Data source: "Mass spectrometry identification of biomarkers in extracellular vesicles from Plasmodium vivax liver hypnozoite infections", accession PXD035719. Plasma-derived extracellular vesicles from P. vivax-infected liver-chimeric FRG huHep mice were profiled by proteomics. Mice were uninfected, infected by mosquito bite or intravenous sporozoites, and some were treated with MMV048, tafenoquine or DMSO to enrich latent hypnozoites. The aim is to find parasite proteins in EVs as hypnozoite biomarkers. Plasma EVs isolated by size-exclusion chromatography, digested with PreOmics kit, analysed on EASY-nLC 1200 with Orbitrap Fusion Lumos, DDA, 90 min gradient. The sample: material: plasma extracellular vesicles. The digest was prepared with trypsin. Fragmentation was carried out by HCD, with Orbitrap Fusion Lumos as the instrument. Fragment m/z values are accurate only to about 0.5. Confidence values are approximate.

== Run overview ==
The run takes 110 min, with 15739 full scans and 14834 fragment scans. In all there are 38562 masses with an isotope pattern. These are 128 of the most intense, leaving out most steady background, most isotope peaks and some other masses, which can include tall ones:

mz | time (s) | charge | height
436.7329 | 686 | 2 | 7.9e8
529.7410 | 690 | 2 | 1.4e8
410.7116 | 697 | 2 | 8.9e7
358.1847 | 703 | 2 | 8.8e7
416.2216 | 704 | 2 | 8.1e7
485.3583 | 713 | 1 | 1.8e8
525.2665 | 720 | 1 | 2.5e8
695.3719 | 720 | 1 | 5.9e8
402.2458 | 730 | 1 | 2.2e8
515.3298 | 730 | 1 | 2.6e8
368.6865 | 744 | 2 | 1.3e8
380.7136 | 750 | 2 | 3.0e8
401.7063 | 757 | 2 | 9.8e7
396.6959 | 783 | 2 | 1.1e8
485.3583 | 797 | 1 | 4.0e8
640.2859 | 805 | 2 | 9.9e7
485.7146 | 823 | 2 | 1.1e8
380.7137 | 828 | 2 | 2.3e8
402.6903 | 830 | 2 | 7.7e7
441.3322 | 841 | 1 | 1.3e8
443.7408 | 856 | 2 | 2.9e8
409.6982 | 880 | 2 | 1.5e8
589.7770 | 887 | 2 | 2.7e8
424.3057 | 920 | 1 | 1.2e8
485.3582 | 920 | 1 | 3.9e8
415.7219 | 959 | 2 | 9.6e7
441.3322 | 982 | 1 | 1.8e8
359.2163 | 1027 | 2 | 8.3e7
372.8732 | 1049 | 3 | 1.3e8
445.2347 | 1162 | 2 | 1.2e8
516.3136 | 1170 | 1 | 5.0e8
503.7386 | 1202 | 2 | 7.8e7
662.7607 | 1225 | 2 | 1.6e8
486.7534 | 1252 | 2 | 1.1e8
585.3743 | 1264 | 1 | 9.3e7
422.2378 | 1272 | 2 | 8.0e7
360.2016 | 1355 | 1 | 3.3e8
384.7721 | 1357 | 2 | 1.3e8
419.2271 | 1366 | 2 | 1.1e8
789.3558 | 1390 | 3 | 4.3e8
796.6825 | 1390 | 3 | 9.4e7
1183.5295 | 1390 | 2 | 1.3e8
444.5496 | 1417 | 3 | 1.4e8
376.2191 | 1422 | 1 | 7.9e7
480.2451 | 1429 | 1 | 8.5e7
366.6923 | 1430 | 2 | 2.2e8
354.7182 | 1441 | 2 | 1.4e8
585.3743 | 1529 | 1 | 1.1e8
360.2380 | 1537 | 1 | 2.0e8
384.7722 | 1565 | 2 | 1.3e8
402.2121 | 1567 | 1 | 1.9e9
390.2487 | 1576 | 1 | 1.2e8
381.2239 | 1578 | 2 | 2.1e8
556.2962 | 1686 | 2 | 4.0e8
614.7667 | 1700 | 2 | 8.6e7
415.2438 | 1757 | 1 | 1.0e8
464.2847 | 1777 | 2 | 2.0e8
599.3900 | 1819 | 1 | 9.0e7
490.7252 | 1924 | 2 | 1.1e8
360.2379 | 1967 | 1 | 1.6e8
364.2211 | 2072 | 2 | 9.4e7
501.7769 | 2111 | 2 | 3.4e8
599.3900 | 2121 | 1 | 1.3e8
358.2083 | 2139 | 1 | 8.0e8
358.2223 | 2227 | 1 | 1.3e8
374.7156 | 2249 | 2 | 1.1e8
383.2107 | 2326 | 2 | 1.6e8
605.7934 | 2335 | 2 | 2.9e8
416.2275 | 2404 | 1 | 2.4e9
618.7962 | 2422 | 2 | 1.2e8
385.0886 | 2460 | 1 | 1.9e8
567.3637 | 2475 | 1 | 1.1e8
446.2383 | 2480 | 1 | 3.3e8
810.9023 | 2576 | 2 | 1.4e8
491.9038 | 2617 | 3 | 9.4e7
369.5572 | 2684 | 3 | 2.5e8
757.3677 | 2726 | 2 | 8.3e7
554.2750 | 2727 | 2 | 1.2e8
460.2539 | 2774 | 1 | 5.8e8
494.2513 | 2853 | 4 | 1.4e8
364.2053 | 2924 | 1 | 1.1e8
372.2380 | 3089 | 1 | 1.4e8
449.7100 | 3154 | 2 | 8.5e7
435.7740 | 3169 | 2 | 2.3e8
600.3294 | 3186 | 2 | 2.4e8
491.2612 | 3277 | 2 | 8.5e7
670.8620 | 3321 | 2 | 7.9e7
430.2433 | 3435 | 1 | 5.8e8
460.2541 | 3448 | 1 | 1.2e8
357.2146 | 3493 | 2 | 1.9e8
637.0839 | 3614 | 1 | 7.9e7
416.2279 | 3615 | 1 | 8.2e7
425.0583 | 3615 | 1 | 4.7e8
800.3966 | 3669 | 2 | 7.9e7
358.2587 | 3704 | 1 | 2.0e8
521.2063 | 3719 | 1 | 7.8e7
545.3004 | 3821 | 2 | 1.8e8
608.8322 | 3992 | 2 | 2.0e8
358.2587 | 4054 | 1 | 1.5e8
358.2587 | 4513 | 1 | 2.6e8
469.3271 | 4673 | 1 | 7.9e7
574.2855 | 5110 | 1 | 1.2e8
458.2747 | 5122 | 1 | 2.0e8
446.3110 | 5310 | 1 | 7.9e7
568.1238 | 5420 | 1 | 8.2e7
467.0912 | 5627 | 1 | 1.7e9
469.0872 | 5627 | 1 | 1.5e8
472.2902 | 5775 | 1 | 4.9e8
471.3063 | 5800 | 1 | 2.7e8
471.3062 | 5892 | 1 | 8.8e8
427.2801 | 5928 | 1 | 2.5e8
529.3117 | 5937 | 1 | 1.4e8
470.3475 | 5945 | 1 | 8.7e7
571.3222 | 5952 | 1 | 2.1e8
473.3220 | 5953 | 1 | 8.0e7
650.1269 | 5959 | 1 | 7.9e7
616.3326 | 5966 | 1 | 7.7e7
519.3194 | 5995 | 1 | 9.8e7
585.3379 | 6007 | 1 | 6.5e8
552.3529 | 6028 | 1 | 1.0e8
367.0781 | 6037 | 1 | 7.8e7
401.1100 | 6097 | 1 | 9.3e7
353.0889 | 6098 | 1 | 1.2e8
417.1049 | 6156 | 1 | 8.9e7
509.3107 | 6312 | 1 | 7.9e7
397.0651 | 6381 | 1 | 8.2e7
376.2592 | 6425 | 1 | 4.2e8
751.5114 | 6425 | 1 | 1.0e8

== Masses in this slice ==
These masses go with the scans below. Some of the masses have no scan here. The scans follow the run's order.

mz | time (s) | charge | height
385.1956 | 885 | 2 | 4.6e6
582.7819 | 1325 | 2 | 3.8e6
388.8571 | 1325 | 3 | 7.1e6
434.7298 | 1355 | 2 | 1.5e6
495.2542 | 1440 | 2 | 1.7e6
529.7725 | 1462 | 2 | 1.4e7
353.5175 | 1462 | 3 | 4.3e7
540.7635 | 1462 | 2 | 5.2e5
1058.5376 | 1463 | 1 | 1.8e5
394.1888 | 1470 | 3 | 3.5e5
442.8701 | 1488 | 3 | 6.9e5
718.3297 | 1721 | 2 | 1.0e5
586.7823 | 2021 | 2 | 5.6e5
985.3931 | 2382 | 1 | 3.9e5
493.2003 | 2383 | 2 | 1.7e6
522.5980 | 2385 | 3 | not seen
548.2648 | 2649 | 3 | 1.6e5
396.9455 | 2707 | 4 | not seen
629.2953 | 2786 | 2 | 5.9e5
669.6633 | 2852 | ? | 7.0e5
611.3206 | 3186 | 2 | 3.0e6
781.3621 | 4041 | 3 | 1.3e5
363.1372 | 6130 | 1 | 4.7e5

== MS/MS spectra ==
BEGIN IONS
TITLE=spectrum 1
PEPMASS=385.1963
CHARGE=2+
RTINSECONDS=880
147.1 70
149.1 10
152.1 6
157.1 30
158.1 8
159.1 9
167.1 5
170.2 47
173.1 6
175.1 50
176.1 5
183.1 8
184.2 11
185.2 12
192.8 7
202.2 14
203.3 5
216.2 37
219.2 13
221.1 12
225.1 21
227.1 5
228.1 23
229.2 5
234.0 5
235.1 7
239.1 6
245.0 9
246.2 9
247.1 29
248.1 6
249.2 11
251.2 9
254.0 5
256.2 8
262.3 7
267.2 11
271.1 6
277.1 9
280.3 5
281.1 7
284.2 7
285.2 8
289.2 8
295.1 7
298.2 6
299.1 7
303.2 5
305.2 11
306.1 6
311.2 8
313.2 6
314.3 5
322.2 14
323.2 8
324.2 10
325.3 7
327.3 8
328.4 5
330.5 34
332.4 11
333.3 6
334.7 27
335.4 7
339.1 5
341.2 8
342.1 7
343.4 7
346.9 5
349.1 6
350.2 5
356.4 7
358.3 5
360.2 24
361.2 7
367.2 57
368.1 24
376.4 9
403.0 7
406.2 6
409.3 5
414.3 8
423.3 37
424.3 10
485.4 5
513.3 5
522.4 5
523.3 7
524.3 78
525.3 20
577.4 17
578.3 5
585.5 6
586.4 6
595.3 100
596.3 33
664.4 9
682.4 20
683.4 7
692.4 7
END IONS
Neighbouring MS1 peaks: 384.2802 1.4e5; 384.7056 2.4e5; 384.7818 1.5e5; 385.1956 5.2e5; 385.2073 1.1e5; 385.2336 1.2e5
Identified fragments:
y2 322.2
y3 423.3
y4 524.3
y5 595.3
y6 682.4
b3 246.2
y2-NH3 305.2
y3-NH3 406.2
y6-H2O 664.4
b2-H2O 157.1
b3-H2O 228.1
a2 147.1
y1 or b2 175.1
p-H2O 2+ 376.4
y3 M+1 424.3
y4 M+1 525.3
y5 M+1 596.3
y6 M+1 683.4
Match: SSATTFR
Reliability: 99%

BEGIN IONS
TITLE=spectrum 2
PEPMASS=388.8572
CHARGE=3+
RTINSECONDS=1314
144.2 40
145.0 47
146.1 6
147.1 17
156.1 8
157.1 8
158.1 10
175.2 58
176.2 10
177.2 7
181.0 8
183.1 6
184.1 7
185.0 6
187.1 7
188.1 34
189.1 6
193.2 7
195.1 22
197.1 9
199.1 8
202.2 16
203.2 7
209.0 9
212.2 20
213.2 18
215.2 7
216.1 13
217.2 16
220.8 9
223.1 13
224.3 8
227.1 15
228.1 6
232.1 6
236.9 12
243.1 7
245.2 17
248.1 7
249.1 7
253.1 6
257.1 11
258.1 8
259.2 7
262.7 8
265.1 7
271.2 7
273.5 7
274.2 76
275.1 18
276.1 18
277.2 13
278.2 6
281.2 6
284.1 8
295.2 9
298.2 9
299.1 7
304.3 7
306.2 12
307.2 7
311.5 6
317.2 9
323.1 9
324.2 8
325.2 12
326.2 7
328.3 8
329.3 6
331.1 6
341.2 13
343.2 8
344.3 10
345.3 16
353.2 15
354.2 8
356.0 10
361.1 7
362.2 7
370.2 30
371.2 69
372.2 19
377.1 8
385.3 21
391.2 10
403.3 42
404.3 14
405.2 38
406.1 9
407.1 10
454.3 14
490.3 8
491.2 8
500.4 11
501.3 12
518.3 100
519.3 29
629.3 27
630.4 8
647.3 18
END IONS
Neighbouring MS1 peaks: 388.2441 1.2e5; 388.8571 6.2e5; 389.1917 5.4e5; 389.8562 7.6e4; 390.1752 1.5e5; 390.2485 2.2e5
Identified fragments:
y1 175.2
y2 274.2
y3 403.3
b2 276.1
b3 405.2
y1-NH3 158.1
y2-NH3 257.1
y3-H2O 385.3
y4 or b4 518.3
b5-H2O or y5-H2O 629.3
y5 or b5 647.3
y3 M+1 404.3
b3 M+1 406.1
Match: KM[+15.9949]ELEDEVR
Reliability: 99%

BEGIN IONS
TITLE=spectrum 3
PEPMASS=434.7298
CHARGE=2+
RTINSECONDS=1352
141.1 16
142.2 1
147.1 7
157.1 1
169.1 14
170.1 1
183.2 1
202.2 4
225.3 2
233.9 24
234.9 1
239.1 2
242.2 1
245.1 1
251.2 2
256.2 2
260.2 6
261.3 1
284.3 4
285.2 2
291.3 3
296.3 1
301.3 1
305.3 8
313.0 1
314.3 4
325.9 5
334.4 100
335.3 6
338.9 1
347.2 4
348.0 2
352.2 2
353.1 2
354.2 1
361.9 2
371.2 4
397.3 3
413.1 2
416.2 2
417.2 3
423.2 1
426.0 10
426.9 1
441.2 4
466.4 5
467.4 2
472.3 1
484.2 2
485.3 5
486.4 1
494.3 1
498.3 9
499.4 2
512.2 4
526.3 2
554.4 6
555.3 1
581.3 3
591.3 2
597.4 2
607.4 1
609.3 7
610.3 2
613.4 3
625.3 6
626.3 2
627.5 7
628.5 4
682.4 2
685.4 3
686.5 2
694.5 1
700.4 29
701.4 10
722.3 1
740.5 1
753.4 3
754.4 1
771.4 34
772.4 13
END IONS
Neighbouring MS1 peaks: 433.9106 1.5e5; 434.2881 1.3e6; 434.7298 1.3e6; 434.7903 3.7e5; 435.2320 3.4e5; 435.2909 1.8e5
Identified fragments:
y1 147.1
y2 260.2
y3 397.3
y4 498.3
y5 613.4
y6 700.4
y7 771.4
b2 169.1
b3 256.2
b4 371.2
b6 609.3
y7-H2O 753.4
b6-H2O 591.3
a2 141.1
a6 581.3
p-H2O 2+ 426.0
y4 M+1 499.4
b6 M+1 610.3
y6 M+1 701.4
y7 M+1 772.4
Match: PASDTHLK
Reliability: 99%

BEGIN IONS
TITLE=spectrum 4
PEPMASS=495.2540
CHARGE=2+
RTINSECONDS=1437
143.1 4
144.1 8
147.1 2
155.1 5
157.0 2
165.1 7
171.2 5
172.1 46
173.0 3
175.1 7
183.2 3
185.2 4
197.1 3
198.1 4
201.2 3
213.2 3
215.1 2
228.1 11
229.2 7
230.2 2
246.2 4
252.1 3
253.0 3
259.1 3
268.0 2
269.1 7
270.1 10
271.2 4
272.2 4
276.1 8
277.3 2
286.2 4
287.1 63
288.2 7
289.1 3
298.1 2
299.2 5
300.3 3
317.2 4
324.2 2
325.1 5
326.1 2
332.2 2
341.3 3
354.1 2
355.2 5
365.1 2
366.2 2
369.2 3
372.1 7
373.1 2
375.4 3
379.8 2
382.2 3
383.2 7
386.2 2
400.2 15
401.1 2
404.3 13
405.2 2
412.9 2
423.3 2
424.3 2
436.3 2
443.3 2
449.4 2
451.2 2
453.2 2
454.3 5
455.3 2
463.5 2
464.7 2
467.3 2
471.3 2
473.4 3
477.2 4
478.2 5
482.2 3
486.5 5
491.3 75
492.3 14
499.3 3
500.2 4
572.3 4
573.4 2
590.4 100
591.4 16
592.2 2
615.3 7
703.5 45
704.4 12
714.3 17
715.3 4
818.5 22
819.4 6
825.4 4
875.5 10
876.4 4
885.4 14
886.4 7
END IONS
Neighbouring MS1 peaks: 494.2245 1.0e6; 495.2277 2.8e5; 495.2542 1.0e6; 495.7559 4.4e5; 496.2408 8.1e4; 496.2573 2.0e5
Identified fragments:
y1 175.1
y2 246.2
y3 317.2
y4 404.3
y5 491.3
y6 590.4
y7 703.5
y8 818.5
y9 875.5
b2 172.1
b3 287.1
b4 400.2
b5 499.3
y2-H2O 228.1
y3-H2O 299.2
y6-H2O 572.3
b2-NH3 155.1
b3-H2O 269.1
b3-NH3 270.1
b4-H2O 382.2
b4-NH3 383.2
a2 144.1
a3 259.1
b4 M+1 401.1
y4 M+1 405.2
y5 M+1 492.3
y6 M+1 591.4
y7 M+1 704.4
y8 M+1 819.4
y9 M+1 876.4
Match: NGDIVSSAAR
Reliability: 99%

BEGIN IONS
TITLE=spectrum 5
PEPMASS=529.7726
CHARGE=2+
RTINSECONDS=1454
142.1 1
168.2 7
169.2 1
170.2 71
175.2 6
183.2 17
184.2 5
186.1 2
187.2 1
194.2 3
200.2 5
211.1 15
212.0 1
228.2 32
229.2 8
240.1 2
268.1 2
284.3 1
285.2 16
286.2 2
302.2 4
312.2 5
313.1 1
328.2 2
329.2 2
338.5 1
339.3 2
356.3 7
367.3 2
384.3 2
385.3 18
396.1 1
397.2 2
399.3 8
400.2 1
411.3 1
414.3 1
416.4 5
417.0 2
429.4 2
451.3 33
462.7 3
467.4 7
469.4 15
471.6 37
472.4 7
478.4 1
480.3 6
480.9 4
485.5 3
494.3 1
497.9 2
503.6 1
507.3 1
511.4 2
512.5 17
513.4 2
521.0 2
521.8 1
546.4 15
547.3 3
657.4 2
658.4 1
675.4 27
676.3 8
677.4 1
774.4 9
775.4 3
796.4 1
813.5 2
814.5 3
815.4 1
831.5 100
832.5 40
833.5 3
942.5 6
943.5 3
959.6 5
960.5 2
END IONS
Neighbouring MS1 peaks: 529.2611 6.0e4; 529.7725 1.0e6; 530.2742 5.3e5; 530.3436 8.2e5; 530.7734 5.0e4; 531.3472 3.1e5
Identified fragments:
y1 175.2
y2 312.2
y3 399.3
y4 546.4
y5 675.4
y6 774.4
y7 831.5
y7 2+ 416.4
y8 959.6
y8 2+ 480.3
b2 228.2
b3 285.2
b4 384.3
y5-H2O 657.4
y7-NH3 814.5
y8-NH3 942.5
b2-NH3 211.1
b3-NH3 268.1
b4-NH3 367.3
a2 200.2
a4 356.3
y3 M+1 400.2
y4 M+1 547.3
y5 M+1 676.3
y6 M+1 775.4
y7-NH3 M+1 815.4
y7 M+1 832.5
y8-NH3 M+1 943.5
y8 M+1 960.5
Match: VQGVEFSHR
Reliability: 99%

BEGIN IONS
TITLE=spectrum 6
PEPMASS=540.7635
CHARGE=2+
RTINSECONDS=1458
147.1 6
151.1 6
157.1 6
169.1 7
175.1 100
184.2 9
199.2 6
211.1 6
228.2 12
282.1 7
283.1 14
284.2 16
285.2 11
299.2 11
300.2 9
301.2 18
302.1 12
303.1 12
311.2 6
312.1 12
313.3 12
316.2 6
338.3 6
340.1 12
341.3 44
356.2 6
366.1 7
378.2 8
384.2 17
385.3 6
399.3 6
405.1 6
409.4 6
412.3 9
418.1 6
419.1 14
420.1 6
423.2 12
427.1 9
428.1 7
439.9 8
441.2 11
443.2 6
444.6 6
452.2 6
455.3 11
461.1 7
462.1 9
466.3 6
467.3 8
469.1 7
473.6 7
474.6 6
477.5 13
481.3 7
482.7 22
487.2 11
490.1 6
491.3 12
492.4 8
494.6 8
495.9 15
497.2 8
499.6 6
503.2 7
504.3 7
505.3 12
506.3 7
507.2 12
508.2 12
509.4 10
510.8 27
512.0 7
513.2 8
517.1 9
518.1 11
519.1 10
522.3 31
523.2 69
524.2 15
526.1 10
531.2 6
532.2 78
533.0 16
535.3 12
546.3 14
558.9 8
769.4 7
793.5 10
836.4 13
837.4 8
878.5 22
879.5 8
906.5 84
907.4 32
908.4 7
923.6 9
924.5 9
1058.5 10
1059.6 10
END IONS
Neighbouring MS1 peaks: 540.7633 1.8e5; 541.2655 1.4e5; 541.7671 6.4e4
Relative to scan 5, this peptide measures about 21.98 Da heavier. The peaks in common include scan 5's b2, b4, y1, y2, y3 and y4. Moved by the same mass, divided by the ion's charge: that scan's y8 2+ to 491.3.
Identified fragments:
y1 175.1
y2 312.1
y3 399.3
y4 546.3
y8 2+ 491.3
b2 228.2
b4 384.2
b5 535.3
b7 769.4
b8 906.5
y1-H2O 157.1
y7-NH3 836.4
b2-NH3 211.1
b4-H2O 366.1
p-H2O 2+ 532.2
b4 M+1 385.3
y7-NH3 M+1 837.4
b8 M+1 907.4
Match: VQGVEFSHR and a sodium ion in place of a proton (+21.982 Da), position not fixed by the fragments
Reliability: 90%

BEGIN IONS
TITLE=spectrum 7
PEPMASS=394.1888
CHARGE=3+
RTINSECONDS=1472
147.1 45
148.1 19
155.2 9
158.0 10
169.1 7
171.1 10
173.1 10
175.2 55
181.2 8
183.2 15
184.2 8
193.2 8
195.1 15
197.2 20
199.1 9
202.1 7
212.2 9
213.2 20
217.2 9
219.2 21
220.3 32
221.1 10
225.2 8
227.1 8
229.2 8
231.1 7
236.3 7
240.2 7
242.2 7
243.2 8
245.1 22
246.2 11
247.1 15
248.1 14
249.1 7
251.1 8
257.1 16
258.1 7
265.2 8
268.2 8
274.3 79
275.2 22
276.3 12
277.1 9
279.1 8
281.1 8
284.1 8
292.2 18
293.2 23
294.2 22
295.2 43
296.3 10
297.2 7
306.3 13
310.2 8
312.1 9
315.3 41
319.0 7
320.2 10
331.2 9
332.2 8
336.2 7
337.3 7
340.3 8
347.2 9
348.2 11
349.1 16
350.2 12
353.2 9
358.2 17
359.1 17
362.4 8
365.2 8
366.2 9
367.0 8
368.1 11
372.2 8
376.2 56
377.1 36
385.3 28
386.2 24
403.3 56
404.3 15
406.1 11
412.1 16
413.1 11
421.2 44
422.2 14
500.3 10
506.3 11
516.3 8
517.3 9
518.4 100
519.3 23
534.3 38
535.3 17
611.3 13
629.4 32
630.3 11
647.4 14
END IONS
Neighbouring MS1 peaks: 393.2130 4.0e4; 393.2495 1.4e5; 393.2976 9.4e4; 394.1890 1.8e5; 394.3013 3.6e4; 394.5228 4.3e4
Against scan 2, this peptide measures about 15.99 Da heavier. The peaks in common include that scan's y1, y2 and y3. Moved by the same mass: that scan's b2 to 292.2, b3 to 421.2.
Identified fragments:
y1 175.2
y2 274.3
y3 403.3
y4 518.4
y5 647.4
b2 292.2
b3 421.2
b4 534.3
b4-H2O 516.3
y3 M+1 404.3
b3 M+1 422.2
y4 M+1 519.3
b4 M+1 535.3
Match: KM[+31.9898]ELEDEVR
Reliability: 75%

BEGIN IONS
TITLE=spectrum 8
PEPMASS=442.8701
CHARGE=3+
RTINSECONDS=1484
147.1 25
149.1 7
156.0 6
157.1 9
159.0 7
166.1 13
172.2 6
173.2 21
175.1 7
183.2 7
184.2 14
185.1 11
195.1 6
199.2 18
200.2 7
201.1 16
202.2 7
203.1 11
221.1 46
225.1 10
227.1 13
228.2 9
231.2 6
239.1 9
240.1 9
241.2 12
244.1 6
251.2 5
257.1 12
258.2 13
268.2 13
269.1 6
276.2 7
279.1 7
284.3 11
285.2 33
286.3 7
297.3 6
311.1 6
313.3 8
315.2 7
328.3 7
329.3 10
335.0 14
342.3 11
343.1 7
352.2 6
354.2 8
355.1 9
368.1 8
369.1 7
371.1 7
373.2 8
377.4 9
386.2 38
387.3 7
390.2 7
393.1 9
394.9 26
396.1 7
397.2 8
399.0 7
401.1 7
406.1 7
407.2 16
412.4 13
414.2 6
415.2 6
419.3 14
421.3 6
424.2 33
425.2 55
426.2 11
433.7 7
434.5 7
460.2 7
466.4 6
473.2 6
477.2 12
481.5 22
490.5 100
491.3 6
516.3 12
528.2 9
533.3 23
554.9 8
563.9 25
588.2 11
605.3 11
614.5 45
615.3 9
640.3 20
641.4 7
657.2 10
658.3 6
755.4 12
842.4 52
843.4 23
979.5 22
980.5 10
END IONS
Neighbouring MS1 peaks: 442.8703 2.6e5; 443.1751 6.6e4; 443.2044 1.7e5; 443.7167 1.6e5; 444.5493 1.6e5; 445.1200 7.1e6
Identified fragments:
y1 147.1
y2 276.2
y3 390.2
y4 477.2
y5 640.3
y6 755.4
y7 842.4
y8 979.5
y8 2+ 490.5
y9 2+ 563.9
y10 2+ 614.5
b2 201.1
y2-H2O 258.2
y3-NH3 373.2
b2-H2O 183.2
a2 173.2
y5 M+1 641.4
y7 M+1 843.4
y8 M+1 980.5
Match: VTFHSDYSNEK
Reliability: 99%

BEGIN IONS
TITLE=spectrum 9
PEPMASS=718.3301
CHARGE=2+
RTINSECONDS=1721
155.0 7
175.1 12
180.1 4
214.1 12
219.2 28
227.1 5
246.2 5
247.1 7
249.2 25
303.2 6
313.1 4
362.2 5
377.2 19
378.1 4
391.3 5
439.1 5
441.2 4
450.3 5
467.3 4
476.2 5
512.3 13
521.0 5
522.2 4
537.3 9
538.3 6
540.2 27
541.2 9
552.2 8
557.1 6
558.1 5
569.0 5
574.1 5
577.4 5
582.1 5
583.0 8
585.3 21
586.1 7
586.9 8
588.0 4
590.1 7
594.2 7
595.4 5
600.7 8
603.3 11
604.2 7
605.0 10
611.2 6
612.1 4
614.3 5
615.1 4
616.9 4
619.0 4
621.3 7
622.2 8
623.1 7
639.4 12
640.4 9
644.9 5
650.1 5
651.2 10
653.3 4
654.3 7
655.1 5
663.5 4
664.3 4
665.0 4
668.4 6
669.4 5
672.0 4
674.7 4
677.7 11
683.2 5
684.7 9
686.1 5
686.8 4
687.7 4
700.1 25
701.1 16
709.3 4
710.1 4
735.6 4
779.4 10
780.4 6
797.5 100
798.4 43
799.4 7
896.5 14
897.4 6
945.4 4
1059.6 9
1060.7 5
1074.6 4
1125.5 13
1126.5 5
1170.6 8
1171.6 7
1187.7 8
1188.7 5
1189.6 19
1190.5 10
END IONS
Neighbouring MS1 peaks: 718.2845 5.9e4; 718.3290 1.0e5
Identified fragments:
y2 246.2
y5 585.3
y7 797.5
y8 896.5
y9 1059.6
y10 1187.7
b2 249.2
b3 377.2
b4 540.2
b5 639.4
b10 1190.5
y7-H2O 779.4
y10-NH3 1170.6
b5-H2O 621.3
a4 512.3
a5 611.2
b3 M+1 378.1
b4 M+1 541.2
y5 M+1 586.1
y7 M+1 798.4
y8 M+1 897.4
y9 M+1 1060.7
y10-NH3 M+1 1171.6
y10 M+1 1188.7
Match: TM[+15.9949]QYVPN[+0.9840]SHDVK
Reliability: 70%

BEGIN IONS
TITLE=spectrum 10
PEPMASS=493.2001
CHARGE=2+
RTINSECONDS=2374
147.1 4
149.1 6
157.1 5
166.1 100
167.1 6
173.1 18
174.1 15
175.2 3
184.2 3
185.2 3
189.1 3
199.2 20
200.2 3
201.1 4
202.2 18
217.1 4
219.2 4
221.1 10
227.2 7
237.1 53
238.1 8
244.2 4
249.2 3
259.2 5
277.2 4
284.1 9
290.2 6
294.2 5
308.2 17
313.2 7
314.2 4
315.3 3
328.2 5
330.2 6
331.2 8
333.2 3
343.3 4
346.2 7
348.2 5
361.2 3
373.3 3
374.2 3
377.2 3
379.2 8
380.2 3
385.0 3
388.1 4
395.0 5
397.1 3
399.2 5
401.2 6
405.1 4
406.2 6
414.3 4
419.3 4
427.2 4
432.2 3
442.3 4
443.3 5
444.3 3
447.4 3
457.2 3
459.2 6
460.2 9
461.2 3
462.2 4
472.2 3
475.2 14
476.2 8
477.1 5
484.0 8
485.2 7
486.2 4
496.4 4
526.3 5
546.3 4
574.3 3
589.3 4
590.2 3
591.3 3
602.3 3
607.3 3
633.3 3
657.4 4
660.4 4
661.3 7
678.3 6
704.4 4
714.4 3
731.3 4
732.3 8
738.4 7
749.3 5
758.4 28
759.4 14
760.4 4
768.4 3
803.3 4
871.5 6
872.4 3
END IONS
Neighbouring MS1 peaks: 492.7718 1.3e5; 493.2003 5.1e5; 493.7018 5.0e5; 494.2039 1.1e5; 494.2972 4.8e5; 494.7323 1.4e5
Identified fragments:
y1 166.1
y2 237.1
y3 308.2
y5 526.3
y8 871.5
b2 202.2
b3 331.2
b4 460.2
b5 607.3
b6 678.3
b7 749.3
y2-H2O 219.2
y3-H2O 290.2
b2-H2O 184.2
b2-NH3 185.2
b3-H2O 313.2
b5-H2O 589.3
b6-NH3 661.3
b7-H2O 731.3
b7-NH3 732.3
p-H2O 2+ 484.0
b4 M+1 461.2
y8 M+1 872.4
Match: NSEEFAAAM[+15.9949]
Reliability: 99%

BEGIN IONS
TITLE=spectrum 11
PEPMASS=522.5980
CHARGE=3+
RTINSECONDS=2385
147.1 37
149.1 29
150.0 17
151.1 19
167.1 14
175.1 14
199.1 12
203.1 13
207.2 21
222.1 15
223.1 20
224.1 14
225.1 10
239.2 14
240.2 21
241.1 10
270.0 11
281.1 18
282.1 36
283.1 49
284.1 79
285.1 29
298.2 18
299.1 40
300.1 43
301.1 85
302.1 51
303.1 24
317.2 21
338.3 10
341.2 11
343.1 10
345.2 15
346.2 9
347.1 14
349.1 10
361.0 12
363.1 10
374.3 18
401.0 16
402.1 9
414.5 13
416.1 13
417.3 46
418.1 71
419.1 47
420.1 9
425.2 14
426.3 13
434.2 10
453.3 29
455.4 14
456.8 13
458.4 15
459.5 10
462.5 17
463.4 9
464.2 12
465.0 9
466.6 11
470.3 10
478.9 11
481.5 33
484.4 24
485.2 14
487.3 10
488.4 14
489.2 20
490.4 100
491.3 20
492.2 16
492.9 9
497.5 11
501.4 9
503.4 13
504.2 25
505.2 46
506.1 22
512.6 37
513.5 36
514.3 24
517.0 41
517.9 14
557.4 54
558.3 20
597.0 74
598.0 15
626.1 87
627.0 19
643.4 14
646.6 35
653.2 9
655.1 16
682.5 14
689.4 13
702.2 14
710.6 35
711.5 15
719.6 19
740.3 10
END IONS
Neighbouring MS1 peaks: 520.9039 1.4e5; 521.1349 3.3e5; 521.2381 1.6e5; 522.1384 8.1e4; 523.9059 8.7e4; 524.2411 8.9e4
Identified fragments:
y1 147.1
y3 374.3
y4 489.2
y6 643.4
y8 2+ 464.2
y9 2+ 557.4
y10 2+ 626.1
y11 2+ 682.5
b2 203.1
b7 2+ 462.5
b10 2+ 597.0
b11 2+ 646.6
b12 2+ 710.6
a2 175.1
Match: DSLHWQRPGDVQK
Reliability: 99%

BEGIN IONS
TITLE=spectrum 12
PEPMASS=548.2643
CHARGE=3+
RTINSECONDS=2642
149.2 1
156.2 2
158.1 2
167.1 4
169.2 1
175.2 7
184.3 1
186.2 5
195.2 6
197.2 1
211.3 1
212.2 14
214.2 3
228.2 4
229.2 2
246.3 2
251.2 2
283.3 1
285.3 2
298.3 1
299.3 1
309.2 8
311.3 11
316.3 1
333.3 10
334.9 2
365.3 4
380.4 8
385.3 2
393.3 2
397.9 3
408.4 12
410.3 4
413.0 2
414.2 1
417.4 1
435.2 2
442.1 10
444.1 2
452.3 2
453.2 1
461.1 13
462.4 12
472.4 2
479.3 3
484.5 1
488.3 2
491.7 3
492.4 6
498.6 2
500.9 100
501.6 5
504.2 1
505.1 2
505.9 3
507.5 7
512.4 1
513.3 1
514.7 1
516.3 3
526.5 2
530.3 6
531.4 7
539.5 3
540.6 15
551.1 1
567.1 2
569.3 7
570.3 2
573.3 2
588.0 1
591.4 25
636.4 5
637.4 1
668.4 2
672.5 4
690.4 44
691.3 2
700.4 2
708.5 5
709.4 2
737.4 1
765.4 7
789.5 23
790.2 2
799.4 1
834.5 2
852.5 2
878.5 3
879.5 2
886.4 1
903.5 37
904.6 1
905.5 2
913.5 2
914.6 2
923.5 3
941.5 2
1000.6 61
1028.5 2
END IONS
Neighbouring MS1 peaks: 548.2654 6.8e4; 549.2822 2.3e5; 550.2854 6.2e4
Identified fragments: no assignments
Match: no confident match

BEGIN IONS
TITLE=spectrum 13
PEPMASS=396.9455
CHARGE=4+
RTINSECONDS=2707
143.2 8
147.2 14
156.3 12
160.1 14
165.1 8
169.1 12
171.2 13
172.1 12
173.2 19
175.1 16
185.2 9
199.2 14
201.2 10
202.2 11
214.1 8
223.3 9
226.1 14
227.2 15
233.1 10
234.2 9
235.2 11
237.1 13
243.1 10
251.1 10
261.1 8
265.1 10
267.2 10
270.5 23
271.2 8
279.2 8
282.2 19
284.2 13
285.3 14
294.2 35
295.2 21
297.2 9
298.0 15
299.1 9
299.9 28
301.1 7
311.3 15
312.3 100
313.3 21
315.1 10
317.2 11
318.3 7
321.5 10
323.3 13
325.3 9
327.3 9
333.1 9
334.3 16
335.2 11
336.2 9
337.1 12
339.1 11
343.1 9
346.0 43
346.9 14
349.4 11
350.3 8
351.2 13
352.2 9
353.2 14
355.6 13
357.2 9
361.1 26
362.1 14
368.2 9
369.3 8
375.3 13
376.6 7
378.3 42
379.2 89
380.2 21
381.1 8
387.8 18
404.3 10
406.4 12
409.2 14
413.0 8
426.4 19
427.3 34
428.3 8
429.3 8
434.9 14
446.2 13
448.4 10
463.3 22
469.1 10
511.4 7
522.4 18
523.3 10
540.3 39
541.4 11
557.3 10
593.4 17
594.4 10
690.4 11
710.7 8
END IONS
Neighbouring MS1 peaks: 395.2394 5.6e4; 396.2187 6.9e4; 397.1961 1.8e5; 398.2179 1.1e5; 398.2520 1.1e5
Identified fragments:
y1 175.1
y2 312.3
y3 427.3
y3 2+ 214.1
y4 540.3
y7 2+ 413.0
y8 2+ 448.4
b2 261.1
b5 690.4
b5 2+ 346.0
y2-H2O 294.2
y3 M+1 428.3
y4 M+1 541.4
Match: M[+15.9949]LHEYANGLLDHR
Reliability: 99%

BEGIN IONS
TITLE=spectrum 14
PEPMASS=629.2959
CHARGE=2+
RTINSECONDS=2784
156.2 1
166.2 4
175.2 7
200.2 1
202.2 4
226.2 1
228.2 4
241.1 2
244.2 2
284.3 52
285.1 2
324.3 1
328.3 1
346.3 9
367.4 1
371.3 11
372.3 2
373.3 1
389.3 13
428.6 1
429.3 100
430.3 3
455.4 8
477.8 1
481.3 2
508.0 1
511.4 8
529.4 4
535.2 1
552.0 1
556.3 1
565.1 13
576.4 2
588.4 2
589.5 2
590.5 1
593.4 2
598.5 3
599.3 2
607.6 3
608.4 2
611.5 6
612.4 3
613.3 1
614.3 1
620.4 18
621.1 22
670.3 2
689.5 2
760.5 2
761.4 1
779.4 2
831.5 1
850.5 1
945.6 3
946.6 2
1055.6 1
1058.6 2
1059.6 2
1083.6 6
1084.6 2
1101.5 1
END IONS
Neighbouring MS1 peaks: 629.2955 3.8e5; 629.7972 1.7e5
Identified fragments: no assignments
Match: not identified

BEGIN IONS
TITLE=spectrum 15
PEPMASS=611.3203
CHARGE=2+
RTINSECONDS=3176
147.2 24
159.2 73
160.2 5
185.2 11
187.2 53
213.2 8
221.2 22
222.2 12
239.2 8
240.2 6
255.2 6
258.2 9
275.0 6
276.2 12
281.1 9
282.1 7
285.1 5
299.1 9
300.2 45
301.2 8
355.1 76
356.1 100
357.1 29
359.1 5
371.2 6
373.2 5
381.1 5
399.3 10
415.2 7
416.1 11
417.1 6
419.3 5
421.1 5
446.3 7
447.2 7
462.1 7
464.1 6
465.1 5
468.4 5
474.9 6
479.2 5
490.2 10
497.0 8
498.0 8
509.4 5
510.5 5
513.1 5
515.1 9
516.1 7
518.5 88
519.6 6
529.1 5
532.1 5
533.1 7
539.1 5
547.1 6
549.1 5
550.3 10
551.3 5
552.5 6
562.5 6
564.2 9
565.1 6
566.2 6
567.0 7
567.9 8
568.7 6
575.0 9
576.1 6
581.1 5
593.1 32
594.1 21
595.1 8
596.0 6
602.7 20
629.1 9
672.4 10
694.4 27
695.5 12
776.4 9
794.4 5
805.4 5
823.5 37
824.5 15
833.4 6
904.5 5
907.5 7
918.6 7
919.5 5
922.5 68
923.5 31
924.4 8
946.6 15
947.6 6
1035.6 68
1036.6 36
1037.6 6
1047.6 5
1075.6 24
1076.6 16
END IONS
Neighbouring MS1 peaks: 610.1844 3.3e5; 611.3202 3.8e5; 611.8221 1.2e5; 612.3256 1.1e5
Identified fragments:
y1 147.2
y2 276.2
y4 446.3
y6 672.4
y7 823.5
y8 922.5
y9 1035.6
y9 2+ 518.5
y10 2+ 567.9
b2 187.2
b3 300.2
b4 399.3
b5 550.3
b7 776.4
b8 833.4
b9 946.6
b10 1075.6
y2-H2O 258.2
y8-H2O 904.5
a2 159.2
b5 M+1 551.3
y7 M+1 824.5
y8 M+1 923.5
b9 M+1 947.6
y9 M+1 1036.6
b10 M+1 1076.6
Match: SVIVEPEGIEK + a sodium ion in place of a proton (+21.982 Da) (site open)
Reliability: 90%

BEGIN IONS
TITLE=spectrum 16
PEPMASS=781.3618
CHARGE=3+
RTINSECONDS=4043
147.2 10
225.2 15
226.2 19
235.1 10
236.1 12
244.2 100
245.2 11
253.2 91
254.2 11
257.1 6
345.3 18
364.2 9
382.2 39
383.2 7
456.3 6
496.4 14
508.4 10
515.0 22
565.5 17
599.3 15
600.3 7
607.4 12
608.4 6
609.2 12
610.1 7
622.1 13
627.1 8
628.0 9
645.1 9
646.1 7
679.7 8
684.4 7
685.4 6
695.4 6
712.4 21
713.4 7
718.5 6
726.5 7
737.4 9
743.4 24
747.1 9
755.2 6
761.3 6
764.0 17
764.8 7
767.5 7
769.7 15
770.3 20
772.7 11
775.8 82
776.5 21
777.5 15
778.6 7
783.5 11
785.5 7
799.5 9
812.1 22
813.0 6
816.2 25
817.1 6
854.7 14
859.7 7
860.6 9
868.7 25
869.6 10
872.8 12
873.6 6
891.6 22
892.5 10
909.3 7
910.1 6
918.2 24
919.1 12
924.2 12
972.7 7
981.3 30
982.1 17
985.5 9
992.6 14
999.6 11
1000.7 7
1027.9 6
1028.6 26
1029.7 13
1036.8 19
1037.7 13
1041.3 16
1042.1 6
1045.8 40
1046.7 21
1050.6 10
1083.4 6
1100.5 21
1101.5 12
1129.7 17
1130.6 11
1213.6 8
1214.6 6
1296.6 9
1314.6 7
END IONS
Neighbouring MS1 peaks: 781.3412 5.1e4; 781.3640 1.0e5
Identified fragments:
y1 147.2
y2 244.2
y3 345.3
y4 508.4
y5 607.4
y7 777.5
y8 891.6
y9 1028.6
y9 2+ 515.0
y10 1129.7
y10 2+ 565.5
y11 2+ 622.1
y12 2+ 679.7
y14 2+ 772.7
y15 2+ 816.2
y16 2+ 872.8
y17 2+ 924.2
y18 2+ 981.3
y19 2+ 1045.8
b2 253.2
b3 382.2
b5 599.3
b6 712.4
b7 799.5
b9 985.5
b10 1100.5
b11 1213.6
b12 1314.6
b13 2+ 726.5
b14 2+ 783.5
b15 2+ 812.1
b16 2+ 868.7
b17 2+ 918.2
b18 2+ 999.6
y2-H2O 226.2
b2-H2O 235.1
b3-H2O 364.2
b6-NH3 695.4
b10-NH3 1083.4
b12-H2O 1296.6
a2 225.2
a6 684.4
b4 or y13 3+ 496.4
p-H2O 3+ 775.8
b3 M+1 383.2
b5 M+1 600.3
y5 M+1 608.4
b6 M+1 713.4
y7 M+1 778.6
y8 M+1 892.5
y9 M+1 1029.7
b10 M+1 1101.5
y10 M+1 1130.6
b11 M+1 1214.6
Match: DHENCISGEDITHNGIVYTPK
Reliability: 90%

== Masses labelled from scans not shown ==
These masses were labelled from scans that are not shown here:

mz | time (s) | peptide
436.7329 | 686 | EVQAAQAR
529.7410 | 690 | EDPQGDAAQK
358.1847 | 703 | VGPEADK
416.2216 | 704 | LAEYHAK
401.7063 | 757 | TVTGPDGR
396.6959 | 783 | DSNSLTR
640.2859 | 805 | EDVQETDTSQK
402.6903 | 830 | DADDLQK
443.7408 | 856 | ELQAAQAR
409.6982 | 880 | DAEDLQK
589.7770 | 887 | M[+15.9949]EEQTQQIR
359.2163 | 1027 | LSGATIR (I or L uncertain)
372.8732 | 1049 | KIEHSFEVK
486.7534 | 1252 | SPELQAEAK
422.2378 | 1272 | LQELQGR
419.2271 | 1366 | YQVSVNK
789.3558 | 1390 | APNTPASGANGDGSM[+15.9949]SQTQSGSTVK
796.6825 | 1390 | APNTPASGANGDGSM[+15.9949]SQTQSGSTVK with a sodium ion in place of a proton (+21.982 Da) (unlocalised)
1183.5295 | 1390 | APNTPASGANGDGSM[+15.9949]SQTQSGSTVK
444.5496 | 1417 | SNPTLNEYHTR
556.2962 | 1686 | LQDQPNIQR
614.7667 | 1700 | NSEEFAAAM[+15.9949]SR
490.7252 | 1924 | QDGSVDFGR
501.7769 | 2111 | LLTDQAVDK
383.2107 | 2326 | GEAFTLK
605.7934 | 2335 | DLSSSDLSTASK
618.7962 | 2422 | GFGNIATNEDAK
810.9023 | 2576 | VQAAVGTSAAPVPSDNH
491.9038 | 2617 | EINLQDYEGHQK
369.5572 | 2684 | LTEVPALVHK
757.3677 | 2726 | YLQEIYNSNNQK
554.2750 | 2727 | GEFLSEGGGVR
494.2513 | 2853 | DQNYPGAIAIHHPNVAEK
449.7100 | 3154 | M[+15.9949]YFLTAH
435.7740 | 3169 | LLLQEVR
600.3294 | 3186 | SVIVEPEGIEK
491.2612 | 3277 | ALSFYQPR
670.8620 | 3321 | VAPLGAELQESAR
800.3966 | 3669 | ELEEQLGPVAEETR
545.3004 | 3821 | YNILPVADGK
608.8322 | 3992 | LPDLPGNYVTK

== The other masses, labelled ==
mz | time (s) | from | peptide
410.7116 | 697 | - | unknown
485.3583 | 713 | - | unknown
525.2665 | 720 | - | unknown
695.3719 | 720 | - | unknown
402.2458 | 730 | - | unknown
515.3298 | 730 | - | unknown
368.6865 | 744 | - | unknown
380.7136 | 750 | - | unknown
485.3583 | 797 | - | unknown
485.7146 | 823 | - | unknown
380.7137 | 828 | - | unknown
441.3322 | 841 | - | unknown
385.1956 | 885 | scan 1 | SSATTFR
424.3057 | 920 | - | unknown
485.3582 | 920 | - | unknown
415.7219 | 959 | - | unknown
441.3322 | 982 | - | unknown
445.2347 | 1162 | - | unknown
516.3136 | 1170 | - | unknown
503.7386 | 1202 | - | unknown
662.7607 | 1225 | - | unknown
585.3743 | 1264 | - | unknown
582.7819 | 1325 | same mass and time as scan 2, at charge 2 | KM[+15.9949]ELEDEVR
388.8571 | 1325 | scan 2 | KM[+15.9949]ELEDEVR
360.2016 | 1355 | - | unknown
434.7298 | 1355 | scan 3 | PASDTHLK
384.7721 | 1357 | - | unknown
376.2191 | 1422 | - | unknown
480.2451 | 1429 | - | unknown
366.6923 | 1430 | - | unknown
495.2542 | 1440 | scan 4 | NGDIVSSAAR
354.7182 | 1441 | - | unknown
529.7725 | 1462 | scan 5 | VQGVEFSHR
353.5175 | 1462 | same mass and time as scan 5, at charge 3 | VQGVEFSHR
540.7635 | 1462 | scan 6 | VQGVEFSHR plus a sodium ion in place of a proton (+21.982 Da), site not determined
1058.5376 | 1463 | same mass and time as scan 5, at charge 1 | VQGVEFSHR
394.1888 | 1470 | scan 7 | KM[+31.9898]ELEDEVR (uncertain)
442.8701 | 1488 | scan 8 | VTFHSDYSNEK
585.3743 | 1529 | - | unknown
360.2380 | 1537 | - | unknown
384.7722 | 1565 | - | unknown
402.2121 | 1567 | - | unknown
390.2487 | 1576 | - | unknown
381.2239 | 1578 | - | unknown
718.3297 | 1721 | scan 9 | TM[+15.9949]QYVPN[+0.9840]SHDVK (uncertain)
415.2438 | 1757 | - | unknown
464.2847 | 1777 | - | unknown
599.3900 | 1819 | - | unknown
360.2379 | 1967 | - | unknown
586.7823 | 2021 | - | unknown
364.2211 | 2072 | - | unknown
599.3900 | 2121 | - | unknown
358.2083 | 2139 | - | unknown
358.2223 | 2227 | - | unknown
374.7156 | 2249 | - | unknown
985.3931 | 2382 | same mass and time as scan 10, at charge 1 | NSEEFAAAM[+15.9949]
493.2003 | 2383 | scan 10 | NSEEFAAAM[+15.9949]
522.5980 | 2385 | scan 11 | DSLHWQRPGDVQK
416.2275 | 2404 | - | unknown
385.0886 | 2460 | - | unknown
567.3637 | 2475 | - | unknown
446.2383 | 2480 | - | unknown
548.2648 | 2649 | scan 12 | unknown
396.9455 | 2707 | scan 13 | M[+15.9949]LHEYANGLLDHR
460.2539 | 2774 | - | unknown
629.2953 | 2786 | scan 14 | unknown
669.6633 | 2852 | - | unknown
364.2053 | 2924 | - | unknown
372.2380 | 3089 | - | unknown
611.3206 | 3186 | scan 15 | SVIVEPEGIEK with a sodium ion in place of a proton (+21.982 Da); the site is not settled
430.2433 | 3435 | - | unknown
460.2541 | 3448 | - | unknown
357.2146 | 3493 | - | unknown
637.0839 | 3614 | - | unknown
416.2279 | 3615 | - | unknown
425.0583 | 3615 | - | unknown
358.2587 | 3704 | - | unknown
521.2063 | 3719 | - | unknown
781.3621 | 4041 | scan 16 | DHENCISGEDITHNGIVYTPK
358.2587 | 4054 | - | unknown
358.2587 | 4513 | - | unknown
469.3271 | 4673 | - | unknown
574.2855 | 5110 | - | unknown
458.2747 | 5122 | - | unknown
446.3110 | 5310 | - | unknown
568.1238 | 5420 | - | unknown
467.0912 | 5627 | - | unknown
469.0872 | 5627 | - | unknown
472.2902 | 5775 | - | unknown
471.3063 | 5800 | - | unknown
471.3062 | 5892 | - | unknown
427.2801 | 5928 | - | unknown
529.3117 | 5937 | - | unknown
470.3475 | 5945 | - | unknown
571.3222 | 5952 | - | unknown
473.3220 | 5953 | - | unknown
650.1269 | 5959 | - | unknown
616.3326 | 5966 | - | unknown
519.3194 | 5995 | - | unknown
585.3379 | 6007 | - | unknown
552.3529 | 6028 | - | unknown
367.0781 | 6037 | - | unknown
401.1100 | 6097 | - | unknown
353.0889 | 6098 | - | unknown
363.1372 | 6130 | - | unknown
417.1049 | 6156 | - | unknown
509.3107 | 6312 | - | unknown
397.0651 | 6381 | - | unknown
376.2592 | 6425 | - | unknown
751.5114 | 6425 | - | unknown